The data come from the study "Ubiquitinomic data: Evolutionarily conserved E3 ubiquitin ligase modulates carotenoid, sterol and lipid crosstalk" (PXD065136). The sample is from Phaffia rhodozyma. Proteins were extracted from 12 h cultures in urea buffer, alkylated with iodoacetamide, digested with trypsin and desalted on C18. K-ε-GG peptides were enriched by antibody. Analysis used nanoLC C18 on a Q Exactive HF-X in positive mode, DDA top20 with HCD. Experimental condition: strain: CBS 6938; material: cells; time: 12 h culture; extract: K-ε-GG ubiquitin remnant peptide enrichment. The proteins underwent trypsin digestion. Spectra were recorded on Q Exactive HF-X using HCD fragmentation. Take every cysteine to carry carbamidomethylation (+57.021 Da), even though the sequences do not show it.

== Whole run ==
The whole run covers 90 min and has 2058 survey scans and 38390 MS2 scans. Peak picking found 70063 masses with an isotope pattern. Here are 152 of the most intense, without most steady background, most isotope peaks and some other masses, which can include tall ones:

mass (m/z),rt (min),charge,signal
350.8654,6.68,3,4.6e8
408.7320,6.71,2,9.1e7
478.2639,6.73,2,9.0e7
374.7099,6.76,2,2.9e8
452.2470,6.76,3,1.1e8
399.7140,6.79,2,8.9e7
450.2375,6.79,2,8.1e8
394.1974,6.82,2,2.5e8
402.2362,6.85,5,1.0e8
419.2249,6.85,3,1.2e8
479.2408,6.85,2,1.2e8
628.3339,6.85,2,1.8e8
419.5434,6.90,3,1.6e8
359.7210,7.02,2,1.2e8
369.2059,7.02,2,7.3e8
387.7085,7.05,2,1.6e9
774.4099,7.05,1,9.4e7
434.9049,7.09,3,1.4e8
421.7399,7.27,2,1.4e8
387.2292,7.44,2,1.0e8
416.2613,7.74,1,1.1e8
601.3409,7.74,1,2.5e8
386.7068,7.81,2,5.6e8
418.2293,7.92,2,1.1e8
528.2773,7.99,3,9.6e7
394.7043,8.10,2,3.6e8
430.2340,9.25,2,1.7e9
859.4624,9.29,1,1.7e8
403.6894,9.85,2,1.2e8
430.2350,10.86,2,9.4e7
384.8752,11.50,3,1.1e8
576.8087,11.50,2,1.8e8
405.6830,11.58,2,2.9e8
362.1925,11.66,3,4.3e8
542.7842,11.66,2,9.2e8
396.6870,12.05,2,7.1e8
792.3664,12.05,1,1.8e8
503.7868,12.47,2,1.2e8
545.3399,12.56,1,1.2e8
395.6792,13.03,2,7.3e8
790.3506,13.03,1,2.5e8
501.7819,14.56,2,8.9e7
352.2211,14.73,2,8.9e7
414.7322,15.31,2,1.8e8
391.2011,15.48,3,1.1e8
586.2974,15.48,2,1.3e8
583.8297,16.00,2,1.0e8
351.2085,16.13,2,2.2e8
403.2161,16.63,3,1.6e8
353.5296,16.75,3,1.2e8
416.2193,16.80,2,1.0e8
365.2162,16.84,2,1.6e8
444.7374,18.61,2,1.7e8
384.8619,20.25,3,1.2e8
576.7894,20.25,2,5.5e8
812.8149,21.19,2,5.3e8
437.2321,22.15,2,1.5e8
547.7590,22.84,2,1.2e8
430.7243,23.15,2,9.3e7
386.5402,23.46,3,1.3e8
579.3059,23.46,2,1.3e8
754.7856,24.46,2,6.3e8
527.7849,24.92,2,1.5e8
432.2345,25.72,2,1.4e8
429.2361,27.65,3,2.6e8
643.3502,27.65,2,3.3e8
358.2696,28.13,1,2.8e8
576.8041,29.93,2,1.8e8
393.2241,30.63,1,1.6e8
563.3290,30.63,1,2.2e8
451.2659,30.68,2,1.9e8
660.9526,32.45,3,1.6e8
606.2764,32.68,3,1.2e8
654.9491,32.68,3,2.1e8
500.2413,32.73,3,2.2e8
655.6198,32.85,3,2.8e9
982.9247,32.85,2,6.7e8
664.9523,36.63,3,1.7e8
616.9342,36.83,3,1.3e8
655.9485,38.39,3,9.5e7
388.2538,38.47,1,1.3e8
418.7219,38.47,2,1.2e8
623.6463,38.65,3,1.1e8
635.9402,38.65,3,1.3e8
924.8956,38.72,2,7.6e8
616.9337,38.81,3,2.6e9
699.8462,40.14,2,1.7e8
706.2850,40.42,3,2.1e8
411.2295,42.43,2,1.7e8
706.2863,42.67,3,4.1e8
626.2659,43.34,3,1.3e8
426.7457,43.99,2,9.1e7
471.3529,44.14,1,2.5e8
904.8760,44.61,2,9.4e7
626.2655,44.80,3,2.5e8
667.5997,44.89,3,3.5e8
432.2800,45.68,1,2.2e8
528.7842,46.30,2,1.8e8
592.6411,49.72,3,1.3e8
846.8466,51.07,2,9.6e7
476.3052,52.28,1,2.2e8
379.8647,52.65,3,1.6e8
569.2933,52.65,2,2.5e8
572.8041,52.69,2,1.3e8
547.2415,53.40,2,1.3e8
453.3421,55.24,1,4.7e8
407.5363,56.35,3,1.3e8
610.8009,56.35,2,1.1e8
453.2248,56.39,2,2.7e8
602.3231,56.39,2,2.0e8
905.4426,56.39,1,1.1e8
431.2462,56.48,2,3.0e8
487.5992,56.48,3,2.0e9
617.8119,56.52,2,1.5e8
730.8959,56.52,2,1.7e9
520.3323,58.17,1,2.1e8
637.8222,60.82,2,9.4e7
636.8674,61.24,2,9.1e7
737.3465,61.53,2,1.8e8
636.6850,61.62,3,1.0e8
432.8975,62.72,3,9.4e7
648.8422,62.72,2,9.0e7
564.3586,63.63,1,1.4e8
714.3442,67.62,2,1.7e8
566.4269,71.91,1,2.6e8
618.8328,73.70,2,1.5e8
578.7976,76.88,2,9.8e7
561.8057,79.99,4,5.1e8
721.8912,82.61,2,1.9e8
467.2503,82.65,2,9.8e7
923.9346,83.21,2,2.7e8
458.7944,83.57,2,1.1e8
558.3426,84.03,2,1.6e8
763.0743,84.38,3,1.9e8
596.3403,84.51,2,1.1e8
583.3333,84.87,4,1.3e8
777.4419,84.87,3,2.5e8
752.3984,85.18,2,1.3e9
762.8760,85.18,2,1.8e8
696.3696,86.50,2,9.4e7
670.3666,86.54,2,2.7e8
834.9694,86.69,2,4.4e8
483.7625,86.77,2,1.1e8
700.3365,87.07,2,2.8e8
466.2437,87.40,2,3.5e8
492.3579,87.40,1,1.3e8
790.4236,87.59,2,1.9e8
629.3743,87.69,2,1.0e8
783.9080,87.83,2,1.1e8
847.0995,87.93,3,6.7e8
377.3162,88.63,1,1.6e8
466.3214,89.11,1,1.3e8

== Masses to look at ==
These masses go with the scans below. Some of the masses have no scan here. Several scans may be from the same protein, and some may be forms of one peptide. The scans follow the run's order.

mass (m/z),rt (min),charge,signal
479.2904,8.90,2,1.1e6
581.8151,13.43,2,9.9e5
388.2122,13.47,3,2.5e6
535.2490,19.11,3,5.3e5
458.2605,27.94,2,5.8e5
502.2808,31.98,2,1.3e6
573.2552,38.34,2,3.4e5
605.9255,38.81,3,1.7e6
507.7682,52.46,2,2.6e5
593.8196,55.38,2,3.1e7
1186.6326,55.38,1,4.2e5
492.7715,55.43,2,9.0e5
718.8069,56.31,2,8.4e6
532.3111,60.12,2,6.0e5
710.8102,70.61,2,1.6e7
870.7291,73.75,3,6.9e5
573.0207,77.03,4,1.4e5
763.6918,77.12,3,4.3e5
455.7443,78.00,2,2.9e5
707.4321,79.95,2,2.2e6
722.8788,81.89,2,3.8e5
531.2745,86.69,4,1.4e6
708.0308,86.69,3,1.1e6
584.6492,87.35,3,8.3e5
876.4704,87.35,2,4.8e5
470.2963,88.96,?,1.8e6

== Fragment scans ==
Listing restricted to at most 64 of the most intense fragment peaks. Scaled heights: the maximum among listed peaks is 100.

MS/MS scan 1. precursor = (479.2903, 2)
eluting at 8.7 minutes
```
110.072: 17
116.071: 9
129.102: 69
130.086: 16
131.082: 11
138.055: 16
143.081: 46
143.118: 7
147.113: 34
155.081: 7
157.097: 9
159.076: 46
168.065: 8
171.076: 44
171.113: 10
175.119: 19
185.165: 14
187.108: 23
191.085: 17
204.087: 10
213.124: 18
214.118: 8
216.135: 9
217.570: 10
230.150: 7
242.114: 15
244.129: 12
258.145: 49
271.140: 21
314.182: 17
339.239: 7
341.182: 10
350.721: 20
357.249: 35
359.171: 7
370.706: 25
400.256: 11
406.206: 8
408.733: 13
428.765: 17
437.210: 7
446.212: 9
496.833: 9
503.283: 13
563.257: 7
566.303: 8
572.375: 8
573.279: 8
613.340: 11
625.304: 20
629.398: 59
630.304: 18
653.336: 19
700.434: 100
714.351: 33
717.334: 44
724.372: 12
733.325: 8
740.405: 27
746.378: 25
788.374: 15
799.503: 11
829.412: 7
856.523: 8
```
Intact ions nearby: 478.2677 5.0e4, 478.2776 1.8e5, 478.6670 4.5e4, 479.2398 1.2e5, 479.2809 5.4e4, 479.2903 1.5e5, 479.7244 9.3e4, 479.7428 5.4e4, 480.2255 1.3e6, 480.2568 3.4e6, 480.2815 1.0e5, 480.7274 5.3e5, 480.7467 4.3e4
What each peak is: 147.113 y1, 357.249 y3, 572.375 y5, 629.398 y6, 700.434 y7, 350.721 y7²⁺, 799.503 y8, 400.256 y8²⁺, 856.523 y9, 428.765 y9²⁺, 159.076 b2, 258.145 b3, 129.102 y1-H2O, 130.086 y1-NH3, 339.239 y3-H2O, 341.182 b8-NH3²⁺, 131.082 a2, 230.150 a3
Peptide call: TGVAGSKPIK
Estimated probability: 99%
Not ruled out: n/a

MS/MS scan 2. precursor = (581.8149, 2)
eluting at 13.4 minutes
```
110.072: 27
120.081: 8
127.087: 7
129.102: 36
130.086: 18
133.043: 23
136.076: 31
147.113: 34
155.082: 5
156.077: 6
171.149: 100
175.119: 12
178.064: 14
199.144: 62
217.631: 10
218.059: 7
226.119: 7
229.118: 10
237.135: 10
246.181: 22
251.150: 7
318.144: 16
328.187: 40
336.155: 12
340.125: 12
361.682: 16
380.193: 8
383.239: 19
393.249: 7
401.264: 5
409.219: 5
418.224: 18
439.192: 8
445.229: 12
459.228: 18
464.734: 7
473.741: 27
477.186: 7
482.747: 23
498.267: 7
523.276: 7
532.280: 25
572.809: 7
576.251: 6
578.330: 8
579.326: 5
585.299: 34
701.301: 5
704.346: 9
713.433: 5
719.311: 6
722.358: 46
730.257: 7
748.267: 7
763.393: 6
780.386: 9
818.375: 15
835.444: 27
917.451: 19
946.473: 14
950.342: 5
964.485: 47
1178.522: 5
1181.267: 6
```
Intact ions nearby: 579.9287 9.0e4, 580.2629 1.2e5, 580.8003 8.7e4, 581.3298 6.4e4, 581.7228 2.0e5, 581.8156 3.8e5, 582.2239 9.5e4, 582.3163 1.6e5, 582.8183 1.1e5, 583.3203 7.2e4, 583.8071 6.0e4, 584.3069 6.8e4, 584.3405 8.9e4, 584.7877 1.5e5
What each peak is: 147.113 y1, 246.181 y2, 383.239 y3, 498.267 y4, 585.299 y5, 722.358 y6, 361.682 y6²⁺, 835.444 y7, 418.224 y7²⁺, 964.485 y8, 482.747 y8²⁺, 532.280 y9²⁺, 199.144 b2, 328.187 b3, 578.330 b5, 780.386 b7, 917.451 b8, 459.228 b8²⁺, 129.102 y1-H2O, 130.086 y1-NH3, 704.346 y6-H2O, 409.219 y7-H2O²⁺, 946.473 y8-H2O, 473.741 y8-H2O²⁺, 523.276 y9-H2O²⁺, 171.149 a2, 572.809 parent-H2O²⁺, 229.118 int. VE, 237.135 int. HV, 251.150 int. LH, 340.125 int. HSD, 380.193 int. ELH, 439.192 int. SDHV, 477.186 int. HSDH, 110.072 imm H
Peptide call: VVELHSDHVK
Estimated probability: 99%
Not ruled out: n/a

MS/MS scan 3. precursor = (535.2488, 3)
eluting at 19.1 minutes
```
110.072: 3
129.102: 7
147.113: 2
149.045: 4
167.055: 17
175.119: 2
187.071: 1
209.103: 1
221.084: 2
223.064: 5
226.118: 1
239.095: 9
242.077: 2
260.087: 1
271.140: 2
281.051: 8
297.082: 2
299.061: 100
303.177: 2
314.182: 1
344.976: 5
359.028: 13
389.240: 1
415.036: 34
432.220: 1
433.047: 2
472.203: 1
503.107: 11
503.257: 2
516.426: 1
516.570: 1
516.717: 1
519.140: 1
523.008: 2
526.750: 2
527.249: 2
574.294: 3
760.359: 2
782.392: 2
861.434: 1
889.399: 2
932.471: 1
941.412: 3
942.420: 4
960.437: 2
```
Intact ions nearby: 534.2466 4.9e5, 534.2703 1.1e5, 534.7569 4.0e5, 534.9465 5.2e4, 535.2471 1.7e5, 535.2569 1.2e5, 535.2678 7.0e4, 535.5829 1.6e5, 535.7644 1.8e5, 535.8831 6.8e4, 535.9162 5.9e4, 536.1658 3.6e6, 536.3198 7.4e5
What each peak is: 175.119 y1, 303.177 y2, 432.220 y3, 503.257 y4, 574.294 y5, 760.359 y7, 889.399 y8, 960.437 y9, 260.087 b3, 942.420 y9-H2O, 242.077 b3-H2O
Peptide call: GSDAANKAEGEAAEQR
Estimated probability: 90%
Not ruled out: n/a

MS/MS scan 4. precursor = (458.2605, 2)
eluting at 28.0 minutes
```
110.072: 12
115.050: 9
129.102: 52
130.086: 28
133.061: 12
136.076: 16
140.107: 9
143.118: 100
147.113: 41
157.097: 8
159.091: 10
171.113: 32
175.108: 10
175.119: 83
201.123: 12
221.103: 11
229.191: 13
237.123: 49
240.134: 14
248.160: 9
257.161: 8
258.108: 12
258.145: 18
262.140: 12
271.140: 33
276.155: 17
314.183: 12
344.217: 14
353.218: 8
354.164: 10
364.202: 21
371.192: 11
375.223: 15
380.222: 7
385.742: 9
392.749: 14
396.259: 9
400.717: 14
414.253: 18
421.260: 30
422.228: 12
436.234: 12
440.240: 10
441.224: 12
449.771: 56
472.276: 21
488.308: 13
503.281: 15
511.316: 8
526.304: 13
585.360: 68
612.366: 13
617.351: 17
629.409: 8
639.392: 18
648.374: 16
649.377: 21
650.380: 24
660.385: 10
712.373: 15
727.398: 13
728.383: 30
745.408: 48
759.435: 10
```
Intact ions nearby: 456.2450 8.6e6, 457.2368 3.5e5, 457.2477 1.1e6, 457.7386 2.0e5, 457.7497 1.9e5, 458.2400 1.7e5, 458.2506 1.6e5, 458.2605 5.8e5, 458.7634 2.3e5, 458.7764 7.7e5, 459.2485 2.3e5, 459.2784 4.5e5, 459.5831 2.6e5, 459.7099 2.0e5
What each peak is: 147.113 y1, 276.155 y2, 375.223 y3, 488.308 y4, 617.351 y5, 745.408 y6, 171.113 b2, 129.102 y1-H2O, 130.086 y1-NH3, 258.145 y2-H2O, 727.398 y6-H2O, 728.383 y6-NH3, 364.202 y6-H2O²⁺, 143.118 a2, 371.192 int. QEL
Peptide call: AVQELVEK
Estimated probability: 99%
Not ruled out: n/a

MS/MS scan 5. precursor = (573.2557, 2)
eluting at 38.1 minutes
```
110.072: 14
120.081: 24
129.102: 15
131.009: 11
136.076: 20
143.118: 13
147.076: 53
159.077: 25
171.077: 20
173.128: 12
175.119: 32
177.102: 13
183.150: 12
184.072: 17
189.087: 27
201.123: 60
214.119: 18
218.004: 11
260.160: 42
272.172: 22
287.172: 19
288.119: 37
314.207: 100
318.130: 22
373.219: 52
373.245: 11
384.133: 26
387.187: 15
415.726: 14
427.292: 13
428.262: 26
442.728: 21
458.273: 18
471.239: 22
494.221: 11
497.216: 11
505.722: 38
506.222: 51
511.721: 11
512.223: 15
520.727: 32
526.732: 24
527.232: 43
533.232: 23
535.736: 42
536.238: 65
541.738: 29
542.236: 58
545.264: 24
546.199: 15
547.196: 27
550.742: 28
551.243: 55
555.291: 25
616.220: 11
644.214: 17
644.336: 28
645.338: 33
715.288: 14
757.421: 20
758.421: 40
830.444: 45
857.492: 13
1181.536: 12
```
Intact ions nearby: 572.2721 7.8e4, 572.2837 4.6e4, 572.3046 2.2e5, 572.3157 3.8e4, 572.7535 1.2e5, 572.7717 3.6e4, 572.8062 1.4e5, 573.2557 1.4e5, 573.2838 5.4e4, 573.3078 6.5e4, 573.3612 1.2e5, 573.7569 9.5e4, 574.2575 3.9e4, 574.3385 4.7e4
What each peak is: -
Peptide call: no peptide assigned
A peptide near this m/z would explain some peaks: TGEVLVGDPTR (2+), giving 159.077 b2, 175.119 y1, 288.119 b3, 373.219 y3, 387.187 b4, 545.264 y5, 644.336 y6, 757.421 y7

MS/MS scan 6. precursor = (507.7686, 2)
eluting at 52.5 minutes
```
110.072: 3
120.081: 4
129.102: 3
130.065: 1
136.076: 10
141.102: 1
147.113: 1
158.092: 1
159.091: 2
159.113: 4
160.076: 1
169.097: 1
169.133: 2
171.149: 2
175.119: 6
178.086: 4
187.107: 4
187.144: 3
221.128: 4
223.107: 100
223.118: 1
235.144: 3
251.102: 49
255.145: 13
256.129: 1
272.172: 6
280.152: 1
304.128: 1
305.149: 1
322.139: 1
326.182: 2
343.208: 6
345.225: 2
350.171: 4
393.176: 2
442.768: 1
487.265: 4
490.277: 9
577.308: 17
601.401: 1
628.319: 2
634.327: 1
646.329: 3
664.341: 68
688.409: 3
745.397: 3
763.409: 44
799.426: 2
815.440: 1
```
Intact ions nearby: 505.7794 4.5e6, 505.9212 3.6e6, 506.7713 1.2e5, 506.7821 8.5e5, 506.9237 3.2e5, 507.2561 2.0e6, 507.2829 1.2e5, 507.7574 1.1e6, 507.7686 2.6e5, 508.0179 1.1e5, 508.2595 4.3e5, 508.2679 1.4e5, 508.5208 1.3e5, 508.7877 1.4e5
What each peak is: -
Peptide call: no confident match
A peptide near this m/z would explain some peaks: SYVSSFAPR (2+), giving 175.119 y1, 251.102 b2, 272.172 y2, 343.208 y3, 350.171 b3, 490.277 y4, 577.308 y5, 664.341 y6, 763.409 y7

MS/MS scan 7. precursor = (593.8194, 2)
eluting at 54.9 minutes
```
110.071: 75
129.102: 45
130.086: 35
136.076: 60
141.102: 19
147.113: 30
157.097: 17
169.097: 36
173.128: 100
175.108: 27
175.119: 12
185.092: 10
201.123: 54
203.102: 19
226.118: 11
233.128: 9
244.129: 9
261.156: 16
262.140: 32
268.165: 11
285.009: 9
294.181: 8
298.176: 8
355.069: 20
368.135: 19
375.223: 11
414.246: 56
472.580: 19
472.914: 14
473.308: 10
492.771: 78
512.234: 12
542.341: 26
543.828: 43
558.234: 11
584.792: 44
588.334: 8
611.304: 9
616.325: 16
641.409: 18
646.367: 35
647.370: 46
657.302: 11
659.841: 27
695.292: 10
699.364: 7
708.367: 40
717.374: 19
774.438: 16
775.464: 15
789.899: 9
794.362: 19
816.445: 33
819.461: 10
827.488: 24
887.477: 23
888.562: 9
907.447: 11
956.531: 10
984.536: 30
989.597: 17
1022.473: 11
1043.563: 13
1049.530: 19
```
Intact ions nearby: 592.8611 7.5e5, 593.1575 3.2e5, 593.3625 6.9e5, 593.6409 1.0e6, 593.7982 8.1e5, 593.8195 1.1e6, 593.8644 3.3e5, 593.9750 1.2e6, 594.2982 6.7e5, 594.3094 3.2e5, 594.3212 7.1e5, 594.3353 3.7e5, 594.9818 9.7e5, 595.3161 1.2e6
What each peak is: 147.113 y1, 261.156 y2, 473.308 y4, 588.334 y5, 717.374 y6, 816.445 y7, 887.477 y8, 984.536 y9, 492.771 y9²⁺, 203.102 b2, 129.102 y1-H2O, 130.086 y1-NH3, 244.129 y2-NH3, 699.364 y6-H2O, 185.092 b2-H2O, 175.108 a2, 268.165 int. PAV, 512.234 int. PAVED, 611.304 int. PAVEDV
Peptide call: TTPAVEDVLNK
Estimated probability: 99%
Not ruled out: n/a

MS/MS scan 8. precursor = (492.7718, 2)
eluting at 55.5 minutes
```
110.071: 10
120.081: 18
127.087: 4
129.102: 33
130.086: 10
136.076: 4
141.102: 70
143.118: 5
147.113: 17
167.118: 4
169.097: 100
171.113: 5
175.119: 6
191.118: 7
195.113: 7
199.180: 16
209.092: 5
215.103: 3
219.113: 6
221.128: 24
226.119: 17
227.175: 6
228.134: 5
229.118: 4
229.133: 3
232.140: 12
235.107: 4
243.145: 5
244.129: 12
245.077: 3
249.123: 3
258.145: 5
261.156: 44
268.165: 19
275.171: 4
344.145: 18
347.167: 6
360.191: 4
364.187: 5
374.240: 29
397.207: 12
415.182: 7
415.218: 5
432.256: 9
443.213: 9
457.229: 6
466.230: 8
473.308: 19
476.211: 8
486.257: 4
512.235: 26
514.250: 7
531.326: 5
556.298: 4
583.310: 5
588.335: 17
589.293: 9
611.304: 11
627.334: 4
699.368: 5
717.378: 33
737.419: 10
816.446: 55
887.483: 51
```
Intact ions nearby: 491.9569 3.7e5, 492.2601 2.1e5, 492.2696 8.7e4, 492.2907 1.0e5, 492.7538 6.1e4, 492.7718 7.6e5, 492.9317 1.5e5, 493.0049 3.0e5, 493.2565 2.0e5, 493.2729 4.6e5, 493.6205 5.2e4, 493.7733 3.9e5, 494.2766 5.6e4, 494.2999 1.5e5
Relative to scan 7, the neutral mass is about 202.10 Da lighter. Shared peaks include that scan's y1, y2, y4, y5, y6, y7 and y8.
What each peak is: 147.113 y1, 261.156 y2, 374.240 y3, 473.308 y4, 588.335 y5, 717.378 y6, 816.446 y7, 887.483 y8, 169.097 b2, 268.165 b3, 397.207 b4, 512.235 b5, 611.304 b6, 129.102 y1-H2O, 130.086 y1-NH3, 243.145 y2-H2O, 244.129 y2-NH3, 699.368 y6-H2O, 141.102 a2, 583.310 a6, 143.118 int. AV-CO, 171.113 int. AV, 215.103 int. DV, 228.134 int. LN, 229.118 int. VE, 245.077 int. ED, 344.145 int. VED, 415.182 int. AVED, 443.213 int. VEDV, 457.229 int. EDVL
Peptide call: PAVEDVLNK
Estimated probability: 99%
Not ruled out: n/a

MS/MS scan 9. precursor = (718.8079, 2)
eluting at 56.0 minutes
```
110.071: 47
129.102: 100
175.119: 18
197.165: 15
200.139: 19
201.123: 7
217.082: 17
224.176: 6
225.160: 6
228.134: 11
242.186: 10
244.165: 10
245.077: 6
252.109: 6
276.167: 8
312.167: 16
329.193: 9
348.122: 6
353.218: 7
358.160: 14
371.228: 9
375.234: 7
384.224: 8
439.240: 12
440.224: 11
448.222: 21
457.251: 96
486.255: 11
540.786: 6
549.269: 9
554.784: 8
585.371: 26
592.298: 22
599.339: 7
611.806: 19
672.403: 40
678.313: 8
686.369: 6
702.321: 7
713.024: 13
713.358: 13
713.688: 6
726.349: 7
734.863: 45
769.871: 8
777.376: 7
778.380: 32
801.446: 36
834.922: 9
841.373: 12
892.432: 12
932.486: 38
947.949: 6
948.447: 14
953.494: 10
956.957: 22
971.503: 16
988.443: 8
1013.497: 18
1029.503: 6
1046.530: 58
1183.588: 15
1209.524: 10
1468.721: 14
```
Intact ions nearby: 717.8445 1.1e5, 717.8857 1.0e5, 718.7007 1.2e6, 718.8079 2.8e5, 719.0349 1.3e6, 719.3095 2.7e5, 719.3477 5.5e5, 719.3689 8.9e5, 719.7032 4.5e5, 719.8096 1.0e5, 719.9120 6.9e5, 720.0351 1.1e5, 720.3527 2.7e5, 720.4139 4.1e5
What each peak is: 448.222 y4, 549.269 y5, 678.313 y6, 841.373 y7, 988.443 y8, 217.082 b2, 348.122 b3, 129.102 y1-H2O, 384.224 y4-CH4SO, 777.376 y7-CH4SO
Peptide call: TDMTFYETPM(+15.99)GK
Estimated probability: 90%
Not ruled out: n/a
Likely co-fragmented peptide: KLEDISPSTHNMESPIVTR (3+), giving 175.119 y1, 242.186 b2, 276.167 y2, 371.228 b3, 375.234 y3, 486.255 b4, 585.371 y5, 599.339 b5, 672.403 y6, 686.369 b6, 801.446 y7, 932.486 y8, 971.503 b9, 1046.530 y9, 1183.588 y10, 1468.721 y13

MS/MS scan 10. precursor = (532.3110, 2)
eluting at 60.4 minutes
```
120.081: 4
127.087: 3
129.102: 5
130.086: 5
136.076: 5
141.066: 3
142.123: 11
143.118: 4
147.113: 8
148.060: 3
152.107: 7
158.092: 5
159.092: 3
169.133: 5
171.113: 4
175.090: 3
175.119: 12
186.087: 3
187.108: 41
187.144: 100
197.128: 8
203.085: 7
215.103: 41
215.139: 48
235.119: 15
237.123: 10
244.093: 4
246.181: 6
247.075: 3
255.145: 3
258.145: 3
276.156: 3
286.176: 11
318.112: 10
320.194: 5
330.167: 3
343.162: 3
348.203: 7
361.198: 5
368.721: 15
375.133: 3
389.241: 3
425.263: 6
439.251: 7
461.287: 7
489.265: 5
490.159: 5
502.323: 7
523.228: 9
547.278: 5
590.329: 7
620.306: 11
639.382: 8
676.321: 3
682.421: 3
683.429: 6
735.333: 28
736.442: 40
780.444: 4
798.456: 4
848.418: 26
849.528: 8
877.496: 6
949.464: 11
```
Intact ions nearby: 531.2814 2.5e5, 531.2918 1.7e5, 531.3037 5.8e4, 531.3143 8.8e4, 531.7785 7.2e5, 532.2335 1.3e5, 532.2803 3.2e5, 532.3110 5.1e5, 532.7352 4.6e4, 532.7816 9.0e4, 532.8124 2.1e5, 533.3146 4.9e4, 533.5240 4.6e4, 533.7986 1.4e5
What each peak is: 147.113 y1, 276.156 y2, 389.241 y3, 502.323 y4, 639.382 y5, 320.194 y5²⁺, 368.721 y6²⁺, 425.263 y7²⁺, 215.103 b2, 129.102 y1-H2O, 130.086 y1-NH3, 258.145 y2-H2O, 187.108 a2, 348.203 int. LPH, 461.287 int. LPHL, 590.329 int. PHLIE
Peptide call: DVLPHLIEK
Estimated probability: 99%
Not ruled out: n/a

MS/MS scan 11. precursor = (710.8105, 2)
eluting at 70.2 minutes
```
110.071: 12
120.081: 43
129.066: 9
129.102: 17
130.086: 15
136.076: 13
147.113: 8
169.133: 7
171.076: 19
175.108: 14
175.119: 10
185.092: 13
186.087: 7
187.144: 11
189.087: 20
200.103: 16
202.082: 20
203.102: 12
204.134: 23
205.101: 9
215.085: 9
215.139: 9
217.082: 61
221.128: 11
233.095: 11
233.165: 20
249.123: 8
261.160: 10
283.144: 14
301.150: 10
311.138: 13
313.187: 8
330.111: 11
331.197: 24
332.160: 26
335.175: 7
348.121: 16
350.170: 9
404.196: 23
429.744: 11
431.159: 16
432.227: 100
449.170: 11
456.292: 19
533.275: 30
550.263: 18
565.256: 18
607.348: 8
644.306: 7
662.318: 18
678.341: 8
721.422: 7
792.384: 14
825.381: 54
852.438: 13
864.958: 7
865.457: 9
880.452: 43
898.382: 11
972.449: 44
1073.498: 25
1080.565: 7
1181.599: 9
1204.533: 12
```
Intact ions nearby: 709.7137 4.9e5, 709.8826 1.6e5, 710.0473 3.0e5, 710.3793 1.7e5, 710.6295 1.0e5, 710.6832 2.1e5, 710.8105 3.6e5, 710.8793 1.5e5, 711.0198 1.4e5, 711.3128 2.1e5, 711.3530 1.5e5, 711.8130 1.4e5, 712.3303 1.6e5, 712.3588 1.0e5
Relative to scan 9, the neutral mass is about 15.99 Da lighter. Recurring here: scan 9's b2 and b3. Moved by the same mass: scan 9's y4 to 432.227, y5 to 533.275, y6 to 662.318, y7 to 825.381, y8 to 972.449.
What each peak is: 147.113 y1, 204.134 y2, 335.175 y3, 432.227 y4, 533.275 y5, 662.318 y6, 825.381 y7, 972.449 y8, 1073.498 y9, 1204.533 y10, 217.082 b2, 348.121 b3, 449.170 b4, 129.102 y1-H2O, 130.086 y1-NH3, 644.306 y6-H2O, 330.111 b3-H2O, 431.159 b4-H2O, 189.087 a2, 205.101 int. MT-CO, 215.085 int. MT-H2O, 221.128 int. TF-CO, 233.095 int. MT, 249.123 int. TF, 283.144 int. FY-CO, 311.138 int. FY, 120.081 imm F, 136.076 imm Y
Peptide call: TDMTFYETPMGK
Estimated probability: 99%
Not ruled out: n/a

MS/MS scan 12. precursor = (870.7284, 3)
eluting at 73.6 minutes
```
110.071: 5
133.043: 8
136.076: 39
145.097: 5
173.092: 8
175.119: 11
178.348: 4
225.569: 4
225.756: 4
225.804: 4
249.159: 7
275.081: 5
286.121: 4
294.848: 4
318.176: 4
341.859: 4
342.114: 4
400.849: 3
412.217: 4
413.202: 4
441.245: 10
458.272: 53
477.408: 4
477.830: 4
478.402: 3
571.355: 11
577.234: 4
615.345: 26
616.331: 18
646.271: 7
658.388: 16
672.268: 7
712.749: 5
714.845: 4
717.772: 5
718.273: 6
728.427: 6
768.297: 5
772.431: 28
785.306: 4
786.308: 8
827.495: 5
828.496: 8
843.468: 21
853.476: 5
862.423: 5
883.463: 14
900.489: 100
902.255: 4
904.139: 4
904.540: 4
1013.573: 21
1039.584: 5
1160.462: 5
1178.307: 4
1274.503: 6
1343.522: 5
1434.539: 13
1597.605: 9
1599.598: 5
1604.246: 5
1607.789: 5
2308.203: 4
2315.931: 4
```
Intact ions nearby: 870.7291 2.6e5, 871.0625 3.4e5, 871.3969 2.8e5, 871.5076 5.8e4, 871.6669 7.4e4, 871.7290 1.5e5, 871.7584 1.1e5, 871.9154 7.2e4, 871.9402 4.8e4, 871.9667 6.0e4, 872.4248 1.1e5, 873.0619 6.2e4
What each peak is: 175.119 y1, 458.272 y4, 571.355 y5, 658.388 y6, 772.431 y7, 843.468 y8, 900.489 y9, 1013.573 y10, 173.092 b2, 786.308 b7, 1160.462 b10, 1274.503 b12, 1434.539 b13, 717.772 b13²⁺, 1597.605 b14, 441.245 y4-NH3, 883.463 y9-NH3, 286.121 b3-H2O, 768.297 b7-H2O, 145.097 a2, 275.081 int. GGC, 412.217 int. NSLP, 110.071 imm H, 133.043 imm C(cam), 136.076 imm Y, 718.273 b13²⁺ isotope
Peptide call: ATMDETHPNYGGCYIGANSLPSVR
Estimated probability: 99%
Not ruled out: n/a

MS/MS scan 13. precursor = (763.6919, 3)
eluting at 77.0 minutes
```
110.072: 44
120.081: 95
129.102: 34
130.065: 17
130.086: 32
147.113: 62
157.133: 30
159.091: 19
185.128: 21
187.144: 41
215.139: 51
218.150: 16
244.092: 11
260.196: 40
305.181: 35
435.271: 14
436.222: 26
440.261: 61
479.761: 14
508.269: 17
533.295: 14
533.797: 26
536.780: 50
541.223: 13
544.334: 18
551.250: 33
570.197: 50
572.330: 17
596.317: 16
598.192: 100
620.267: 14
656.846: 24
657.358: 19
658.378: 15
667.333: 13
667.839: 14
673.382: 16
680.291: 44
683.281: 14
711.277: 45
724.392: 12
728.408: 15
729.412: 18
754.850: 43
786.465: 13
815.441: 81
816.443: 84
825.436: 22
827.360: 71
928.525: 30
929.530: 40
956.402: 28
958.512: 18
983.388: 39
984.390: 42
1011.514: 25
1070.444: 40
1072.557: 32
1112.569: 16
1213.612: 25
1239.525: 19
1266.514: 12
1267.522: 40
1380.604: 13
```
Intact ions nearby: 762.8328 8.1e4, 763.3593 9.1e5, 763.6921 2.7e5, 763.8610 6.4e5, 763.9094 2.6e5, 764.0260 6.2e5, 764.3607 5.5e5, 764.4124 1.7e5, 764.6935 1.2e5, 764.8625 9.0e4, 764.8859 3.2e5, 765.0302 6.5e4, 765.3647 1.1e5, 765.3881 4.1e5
What each peak is: 147.113 y1, 218.150 y2, 305.181 y3, 436.222 y4, 551.250 y5, 680.291 y6, 827.360 y7, 956.402 y8, 1070.444 y9, 185.128 b2, 435.271 b4, 572.330 b5, 673.382 b6, 786.465 b7, 958.512 b9, 479.761 b9²⁺, 508.269 b10²⁺, 1072.557 b11, 536.780 b11²⁺, 667.333 b13²⁺, 129.102 y1-H2O, 130.086 y1-NH3, 157.133 a2, 544.334 a5, 110.072 imm H, 120.081 imm F, 667.839 b13²⁺ isotope
Peptide call: ALLHHTLGDGGFNEFEDMSAK
Estimated probability: 99%
Not ruled out: n/a

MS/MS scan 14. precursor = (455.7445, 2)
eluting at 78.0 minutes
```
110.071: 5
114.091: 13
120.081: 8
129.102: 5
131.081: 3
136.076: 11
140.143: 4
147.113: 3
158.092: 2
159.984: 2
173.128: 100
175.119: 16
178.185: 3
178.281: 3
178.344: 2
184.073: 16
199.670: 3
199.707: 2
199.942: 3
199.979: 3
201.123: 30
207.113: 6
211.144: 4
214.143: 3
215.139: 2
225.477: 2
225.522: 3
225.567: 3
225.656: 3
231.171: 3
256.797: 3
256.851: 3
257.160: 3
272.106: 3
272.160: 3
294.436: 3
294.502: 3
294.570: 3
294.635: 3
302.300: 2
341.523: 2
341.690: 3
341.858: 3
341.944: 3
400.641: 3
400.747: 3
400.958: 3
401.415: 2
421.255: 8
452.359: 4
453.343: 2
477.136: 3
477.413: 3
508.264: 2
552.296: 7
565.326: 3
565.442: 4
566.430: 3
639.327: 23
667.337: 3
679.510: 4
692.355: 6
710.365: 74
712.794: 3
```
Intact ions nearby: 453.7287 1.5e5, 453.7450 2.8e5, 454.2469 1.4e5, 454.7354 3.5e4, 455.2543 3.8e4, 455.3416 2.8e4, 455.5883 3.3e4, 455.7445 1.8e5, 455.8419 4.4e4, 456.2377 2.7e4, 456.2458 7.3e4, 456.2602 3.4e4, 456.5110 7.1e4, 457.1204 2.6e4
What each peak is: 175.119 y1, 421.255 y3, 552.296 y4, 639.327 y5, 710.365 y6, 201.123 b2, 272.160 b3, 158.092 y1-NH3, 257.160 y2-NH3, 692.355 y6-H2O, 173.128 a2, 120.081 imm F
Peptide call: SLASMFVR
Estimated probability: 99%
Not ruled out: n/a

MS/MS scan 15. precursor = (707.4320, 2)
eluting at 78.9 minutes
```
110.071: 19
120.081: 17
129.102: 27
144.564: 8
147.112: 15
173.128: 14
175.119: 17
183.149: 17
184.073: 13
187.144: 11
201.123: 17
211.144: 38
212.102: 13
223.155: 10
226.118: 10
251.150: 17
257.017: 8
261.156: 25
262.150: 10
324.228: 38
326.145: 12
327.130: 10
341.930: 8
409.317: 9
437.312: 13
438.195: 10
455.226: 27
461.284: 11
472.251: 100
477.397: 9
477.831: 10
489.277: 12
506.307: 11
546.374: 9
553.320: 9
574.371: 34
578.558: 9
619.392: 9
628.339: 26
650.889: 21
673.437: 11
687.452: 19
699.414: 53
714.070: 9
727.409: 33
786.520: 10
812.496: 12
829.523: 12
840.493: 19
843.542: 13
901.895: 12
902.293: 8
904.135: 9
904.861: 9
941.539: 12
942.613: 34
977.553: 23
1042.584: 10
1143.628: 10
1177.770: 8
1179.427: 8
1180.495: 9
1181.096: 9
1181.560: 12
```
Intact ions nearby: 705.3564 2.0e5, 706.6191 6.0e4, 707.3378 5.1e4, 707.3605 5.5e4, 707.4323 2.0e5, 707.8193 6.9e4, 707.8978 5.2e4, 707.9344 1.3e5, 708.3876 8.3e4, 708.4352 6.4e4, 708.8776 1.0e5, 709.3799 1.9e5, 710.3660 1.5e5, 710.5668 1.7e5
What each peak is: 147.112 y1, 261.156 y2, 472.251 y4, 628.339 y6, 727.409 y7, 840.493 y8, 977.553 y9, 489.277 y9²⁺, 650.889 y12²⁺, 211.144 b2, 324.228 b3, 437.312 b4, 574.371 b5, 687.452 b6, 786.520 b7, 843.542 b8, 942.613 b9, 129.102 y1-H2O, 455.226 y4-NH3, 183.149 a2, 409.317 a4, 546.374 a5, 212.102 int. PN, 223.155 int. LH-CO, 251.150 int. LH, 326.145 int. PNN, 461.284 int. PLLH, 673.437 int. PLLHIV, 110.071 imm H
Peptide call: LPLLHIVGVPNNK
Estimated probability: 99%
Not ruled out: n/a

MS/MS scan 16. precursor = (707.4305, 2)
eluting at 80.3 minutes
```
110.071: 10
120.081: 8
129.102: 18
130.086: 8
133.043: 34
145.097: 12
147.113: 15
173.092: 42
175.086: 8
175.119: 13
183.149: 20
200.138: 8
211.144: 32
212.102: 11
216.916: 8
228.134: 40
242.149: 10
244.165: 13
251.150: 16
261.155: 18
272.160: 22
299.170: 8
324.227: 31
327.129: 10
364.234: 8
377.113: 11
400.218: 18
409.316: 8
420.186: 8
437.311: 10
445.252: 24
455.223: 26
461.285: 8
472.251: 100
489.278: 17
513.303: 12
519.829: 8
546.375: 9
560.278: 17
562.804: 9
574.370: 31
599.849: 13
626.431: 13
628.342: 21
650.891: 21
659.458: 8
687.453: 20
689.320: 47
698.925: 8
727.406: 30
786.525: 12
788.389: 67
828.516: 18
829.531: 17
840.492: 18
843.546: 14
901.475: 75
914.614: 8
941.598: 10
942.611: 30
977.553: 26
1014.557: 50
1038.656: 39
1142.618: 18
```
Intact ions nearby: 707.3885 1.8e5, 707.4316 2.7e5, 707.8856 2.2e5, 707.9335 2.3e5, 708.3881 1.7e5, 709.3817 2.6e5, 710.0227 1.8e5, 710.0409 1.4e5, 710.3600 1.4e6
The same precursor as scan 15. Shared peaks include that scan's y2, y4, y6, y7, y8, y9, y9²⁺ and y12²⁺.
What each peak is: 147.113 y1, 261.155 y2, 472.251 y4, 628.342 y6, 727.406 y7, 840.492 y8, 977.553 y9, 489.278 y9²⁺, 650.891 y12²⁺, 211.144 b2, 324.227 b3, 437.311 b4, 574.370 b5, 687.453 b6, 786.525 b7, 843.546 b8, 942.611 b9, 129.102 y1-H2O, 130.086 y1-NH3, 455.223 y4-NH3, 183.149 a2, 409.316 a4, 546.375 a5, 659.458 a6, 914.614 a9, 698.925 parent-NH3²⁺, 364.234 int. LLH, 461.285 int. PLLH, 110.071 imm H
Peptide call: LPLLHIVGVPNNK
Estimated probability: 99%
Not ruled out: n/a
Likely co-fragmented peptide: TDCPLTTPVLGLK (2+), giving 377.113 b3, 828.516 y8, 941.598 y9, 1038.656 y10

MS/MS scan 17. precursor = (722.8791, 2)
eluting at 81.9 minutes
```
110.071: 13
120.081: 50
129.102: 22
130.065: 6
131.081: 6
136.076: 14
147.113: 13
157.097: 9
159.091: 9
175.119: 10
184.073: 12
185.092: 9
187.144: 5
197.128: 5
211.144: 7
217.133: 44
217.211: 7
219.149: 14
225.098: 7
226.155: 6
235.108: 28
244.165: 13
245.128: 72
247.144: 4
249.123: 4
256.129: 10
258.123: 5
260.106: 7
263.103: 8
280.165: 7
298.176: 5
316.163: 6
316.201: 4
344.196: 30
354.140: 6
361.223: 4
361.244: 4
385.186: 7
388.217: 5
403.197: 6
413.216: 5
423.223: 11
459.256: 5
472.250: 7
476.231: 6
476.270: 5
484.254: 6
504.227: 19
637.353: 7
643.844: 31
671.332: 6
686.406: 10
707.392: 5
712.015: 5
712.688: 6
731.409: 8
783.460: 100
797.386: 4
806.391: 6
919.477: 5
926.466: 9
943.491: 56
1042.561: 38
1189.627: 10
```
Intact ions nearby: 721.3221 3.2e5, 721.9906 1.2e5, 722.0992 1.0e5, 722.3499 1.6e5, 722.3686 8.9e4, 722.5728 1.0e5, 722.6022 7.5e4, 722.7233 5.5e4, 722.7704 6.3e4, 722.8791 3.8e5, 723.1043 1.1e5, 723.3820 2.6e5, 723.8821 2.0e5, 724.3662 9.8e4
What each peak is: 147.113 y1, 361.244 y3, 476.270 y4, 686.406 y6, 783.460 y7, 943.491 y8, 472.250 y8²⁺, 1042.561 y9, 1189.627 y10, 643.844 y11²⁺, 256.129 b3, 403.197 b4, 129.102 y1-H2O, 926.466 y8-NH3, 385.186 b4-H2O, 484.254 b5-H2O, 131.081 a2, 211.144 int. PL, 217.133 int. PF-CO, 219.149 int. FV-CO, 245.128 int. PF, 247.144 int. FV, 260.106 int. VC, 316.163 int. APF, 344.196 int. PFV, 423.223 int. PPLD, 504.227 int. PFVC, 637.353 int. PPLDTI, 120.081 imm F
Peptide call: SAPFVCPPLDTIK
Estimated probability: 99%
Not ruled out: n/a

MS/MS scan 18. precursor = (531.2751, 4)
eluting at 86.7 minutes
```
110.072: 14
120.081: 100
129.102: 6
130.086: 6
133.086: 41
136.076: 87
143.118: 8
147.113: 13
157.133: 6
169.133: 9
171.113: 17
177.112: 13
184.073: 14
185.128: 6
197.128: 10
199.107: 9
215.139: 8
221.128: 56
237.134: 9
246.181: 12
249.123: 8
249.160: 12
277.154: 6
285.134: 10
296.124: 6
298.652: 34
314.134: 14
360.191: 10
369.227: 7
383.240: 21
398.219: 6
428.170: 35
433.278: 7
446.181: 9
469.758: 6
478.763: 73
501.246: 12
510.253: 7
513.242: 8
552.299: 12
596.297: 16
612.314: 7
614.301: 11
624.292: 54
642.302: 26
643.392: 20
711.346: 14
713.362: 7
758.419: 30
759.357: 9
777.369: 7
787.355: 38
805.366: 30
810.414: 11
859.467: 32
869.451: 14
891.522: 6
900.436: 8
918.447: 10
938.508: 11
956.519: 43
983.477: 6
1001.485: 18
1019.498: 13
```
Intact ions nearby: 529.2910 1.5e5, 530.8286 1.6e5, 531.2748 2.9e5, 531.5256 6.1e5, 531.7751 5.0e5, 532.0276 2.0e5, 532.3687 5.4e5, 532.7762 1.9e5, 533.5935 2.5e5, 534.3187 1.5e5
What each peak is: 147.113 y1, 246.181 y2, 383.240 y3, 643.392 y5, 758.419 y6, 859.467 y7, 956.519 y8, 478.763 y8²⁺, 552.299 y9²⁺, 446.181 b3, 642.302 b5, 805.366 b6, 918.447 b7, 1019.498 b8, 510.253 b8²⁺, 129.102 y1-H2O, 130.086 y1-NH3, 938.508 y8-H2O, 469.758 y8-H2O²⁺, 428.170 b3-H2O, 624.292 b5-H2O, 787.355 b6-H2O, 900.436 b7-H2O, 1001.485 b8-H2O, 501.246 b8-H2O²⁺, 777.369 a6, 169.133 int. PV-CO, 171.113 int. PT-CO, 197.128 int. PV, 199.107 int. PT, 215.139 int. LT, 221.128 int. TF-CO, 237.134 int. HV, 249.123 int. TF, 249.160 int. YL-CO, 277.154 int. YL, 285.134 int. FH, 296.124 int. PTD-H2O, 314.134 int. PTD, 360.191 int. PVY, 398.219 int. LFH, 513.242 int. DLFH, 711.346 int. PTDLFH, 110.072 imm H, 120.081 imm F, 136.076 imm Y
Peptide call: ECRPVYLTFPTDLFHVK
Estimated probability: 99%
Not ruled out: n/a

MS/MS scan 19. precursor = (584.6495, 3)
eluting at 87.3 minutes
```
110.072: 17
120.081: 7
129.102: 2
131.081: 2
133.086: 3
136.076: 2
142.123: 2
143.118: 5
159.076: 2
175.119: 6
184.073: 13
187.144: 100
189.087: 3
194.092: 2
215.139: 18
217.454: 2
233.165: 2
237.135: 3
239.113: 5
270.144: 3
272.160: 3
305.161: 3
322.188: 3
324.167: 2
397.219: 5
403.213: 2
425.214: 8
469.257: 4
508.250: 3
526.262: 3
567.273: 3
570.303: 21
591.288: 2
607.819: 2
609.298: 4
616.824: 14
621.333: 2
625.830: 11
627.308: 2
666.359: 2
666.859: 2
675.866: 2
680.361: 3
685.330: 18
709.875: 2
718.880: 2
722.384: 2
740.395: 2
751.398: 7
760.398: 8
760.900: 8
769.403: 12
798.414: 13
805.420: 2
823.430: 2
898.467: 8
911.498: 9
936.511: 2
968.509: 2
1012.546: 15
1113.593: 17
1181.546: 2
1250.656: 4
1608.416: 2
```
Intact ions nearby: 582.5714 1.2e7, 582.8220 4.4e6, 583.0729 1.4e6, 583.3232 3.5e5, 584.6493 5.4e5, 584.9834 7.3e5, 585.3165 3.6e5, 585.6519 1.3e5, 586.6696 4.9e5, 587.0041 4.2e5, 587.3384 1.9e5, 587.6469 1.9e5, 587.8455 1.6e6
What each peak is: 175.119 y1, 322.188 y2, 469.257 y3, 570.303 y4, 685.330 y5, 798.414 y6, 911.498 y7, 1012.546 y8, 1113.593 y9, 1250.656 y10, 625.830 y10²⁺, 718.880 y12²⁺, 769.403 y13²⁺, 215.139 b2, 740.395 b7, 305.161 y2-NH3, 616.824 y10-H2O²⁺, 666.359 y11-H2O²⁺, 709.875 y12-H2O²⁺, 760.398 y13-H2O²⁺, 621.333 b6-H2O, 722.384 b7-H2O, 823.430 b8-H2O, 936.511 b9-H2O, 187.144 a2, 189.087 int. TS, 237.135 int. VH, 239.113 int. HT, 324.167 int. SVH, 425.214 int. TSVH, 110.072 imm H, 120.081 imm F, 666.859 y11-H2O²⁺ isotope, 760.900 y13-H2O²⁺ isotope
Peptide call: TLTSVHTTLLDTFFR
Estimated probability: 99%
Not ruled out: n/a

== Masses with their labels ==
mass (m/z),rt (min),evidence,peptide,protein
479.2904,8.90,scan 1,TGVAGSKPIK,"Sister chromatid cohesion complex Cohesin, subunit STAG/IRR1/SCC3 (A0A0F7SPY8)"
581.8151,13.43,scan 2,VVELHSDHVK,Pyruvate decarboxylase (A0A0F7STI9)
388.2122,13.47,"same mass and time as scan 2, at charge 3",VVELHSDHVK,Pyruvate decarboxylase (A0A0F7STI9)
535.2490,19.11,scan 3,GSDAANKAEGEAAEQR,Pyruvate decarboxylase (A0A0F7STI9)
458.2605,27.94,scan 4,AVQELVEK,Pyruvate decarboxylase (A0A0F7STI9)
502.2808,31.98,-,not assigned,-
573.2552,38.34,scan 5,not assigned,-
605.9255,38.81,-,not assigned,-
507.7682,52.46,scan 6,not assigned,-
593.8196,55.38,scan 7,TTPAVEDVLNK,Pyruvate decarboxylase (A0A0F7STI9)
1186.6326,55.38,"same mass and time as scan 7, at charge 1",TTPAVEDVLNK,Pyruvate decarboxylase (A0A0F7STI9)
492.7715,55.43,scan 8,PAVEDVLNK,Pyruvate decarboxylase (A0A0F7STI9)
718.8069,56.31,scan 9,TDMTFYETPM(+15.99)GK,Pyruvate decarboxylase (A0A0F7STI9)
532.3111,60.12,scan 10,DVLPHLIEK,Pyruvate decarboxylase (A0A0F7STI9)
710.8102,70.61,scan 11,TDMTFYETPMGK,Pyruvate decarboxylase (A0A0F7STI9)
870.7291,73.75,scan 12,ATMDETHPNYGGCYIGANSLPSVR,Pyruvate decarboxylase (A0A0F7STI9)
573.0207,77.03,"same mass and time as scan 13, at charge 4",ALLHHTLGDGGFNEFEDMSAK,Pyruvate decarboxylase (A0A0F7STI9)
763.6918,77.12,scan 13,ALLHHTLGDGGFNEFEDMSAK,Pyruvate decarboxylase (A0A0F7STI9)
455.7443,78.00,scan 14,SLASMFVR,"Sister chromatid cohesion complex Cohesin, subunit STAG/IRR1/SCC3 (A0A0F7SPY8)"
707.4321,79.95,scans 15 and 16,LPLLHIVGVPNNK,Pyruvate decarboxylase (A0A0F7STI9)
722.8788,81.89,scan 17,SAPFVCPPLDTIK,Pyruvate decarboxylase (A0A0F7STI9)
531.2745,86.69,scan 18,ECRPVYLTFPTDLFHVK,Pyruvate decarboxylase (A0A0F7STI9)
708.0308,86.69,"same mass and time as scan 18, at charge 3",ECRPVYLTFPTDLFHVK,Pyruvate decarboxylase (A0A0F7STI9)
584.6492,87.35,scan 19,TLTSVHTTLLDTFFR,"Sister chromatid cohesion complex Cohesin, subunit STAG/IRR1/SCC3 (A0A0F7SPY8)"
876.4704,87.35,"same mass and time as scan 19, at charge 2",TLTSVHTTLLDTFFR,"Sister chromatid cohesion complex Cohesin, subunit STAG/IRR1/SCC3 (A0A0F7SPY8)"
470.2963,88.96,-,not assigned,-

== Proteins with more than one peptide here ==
- Scans 1, 14 and 19: 3 peptides of Sister chromatid cohesion complex Cohesin, subunit STAG/IRR1/SCC3 (A0A0F7SPY8, Phaffia rhodozyma). These scans cover residues 40-49, 596-603 and 1203-1217 of its 1460 residues.
- Scans 2, 3, 4, 7, 8, 9, 10, 11, 12, 13, 15, 16, 17 and 18: 12 peptides of Pyruvate decarboxylase (A0A0F7STI9, Phaffia rhodozyma). These scans cover residues 423-435, 441-461, 489-505, 520-543, 570-613, 646-655, 668-676 and 685-700 of its 929 residues.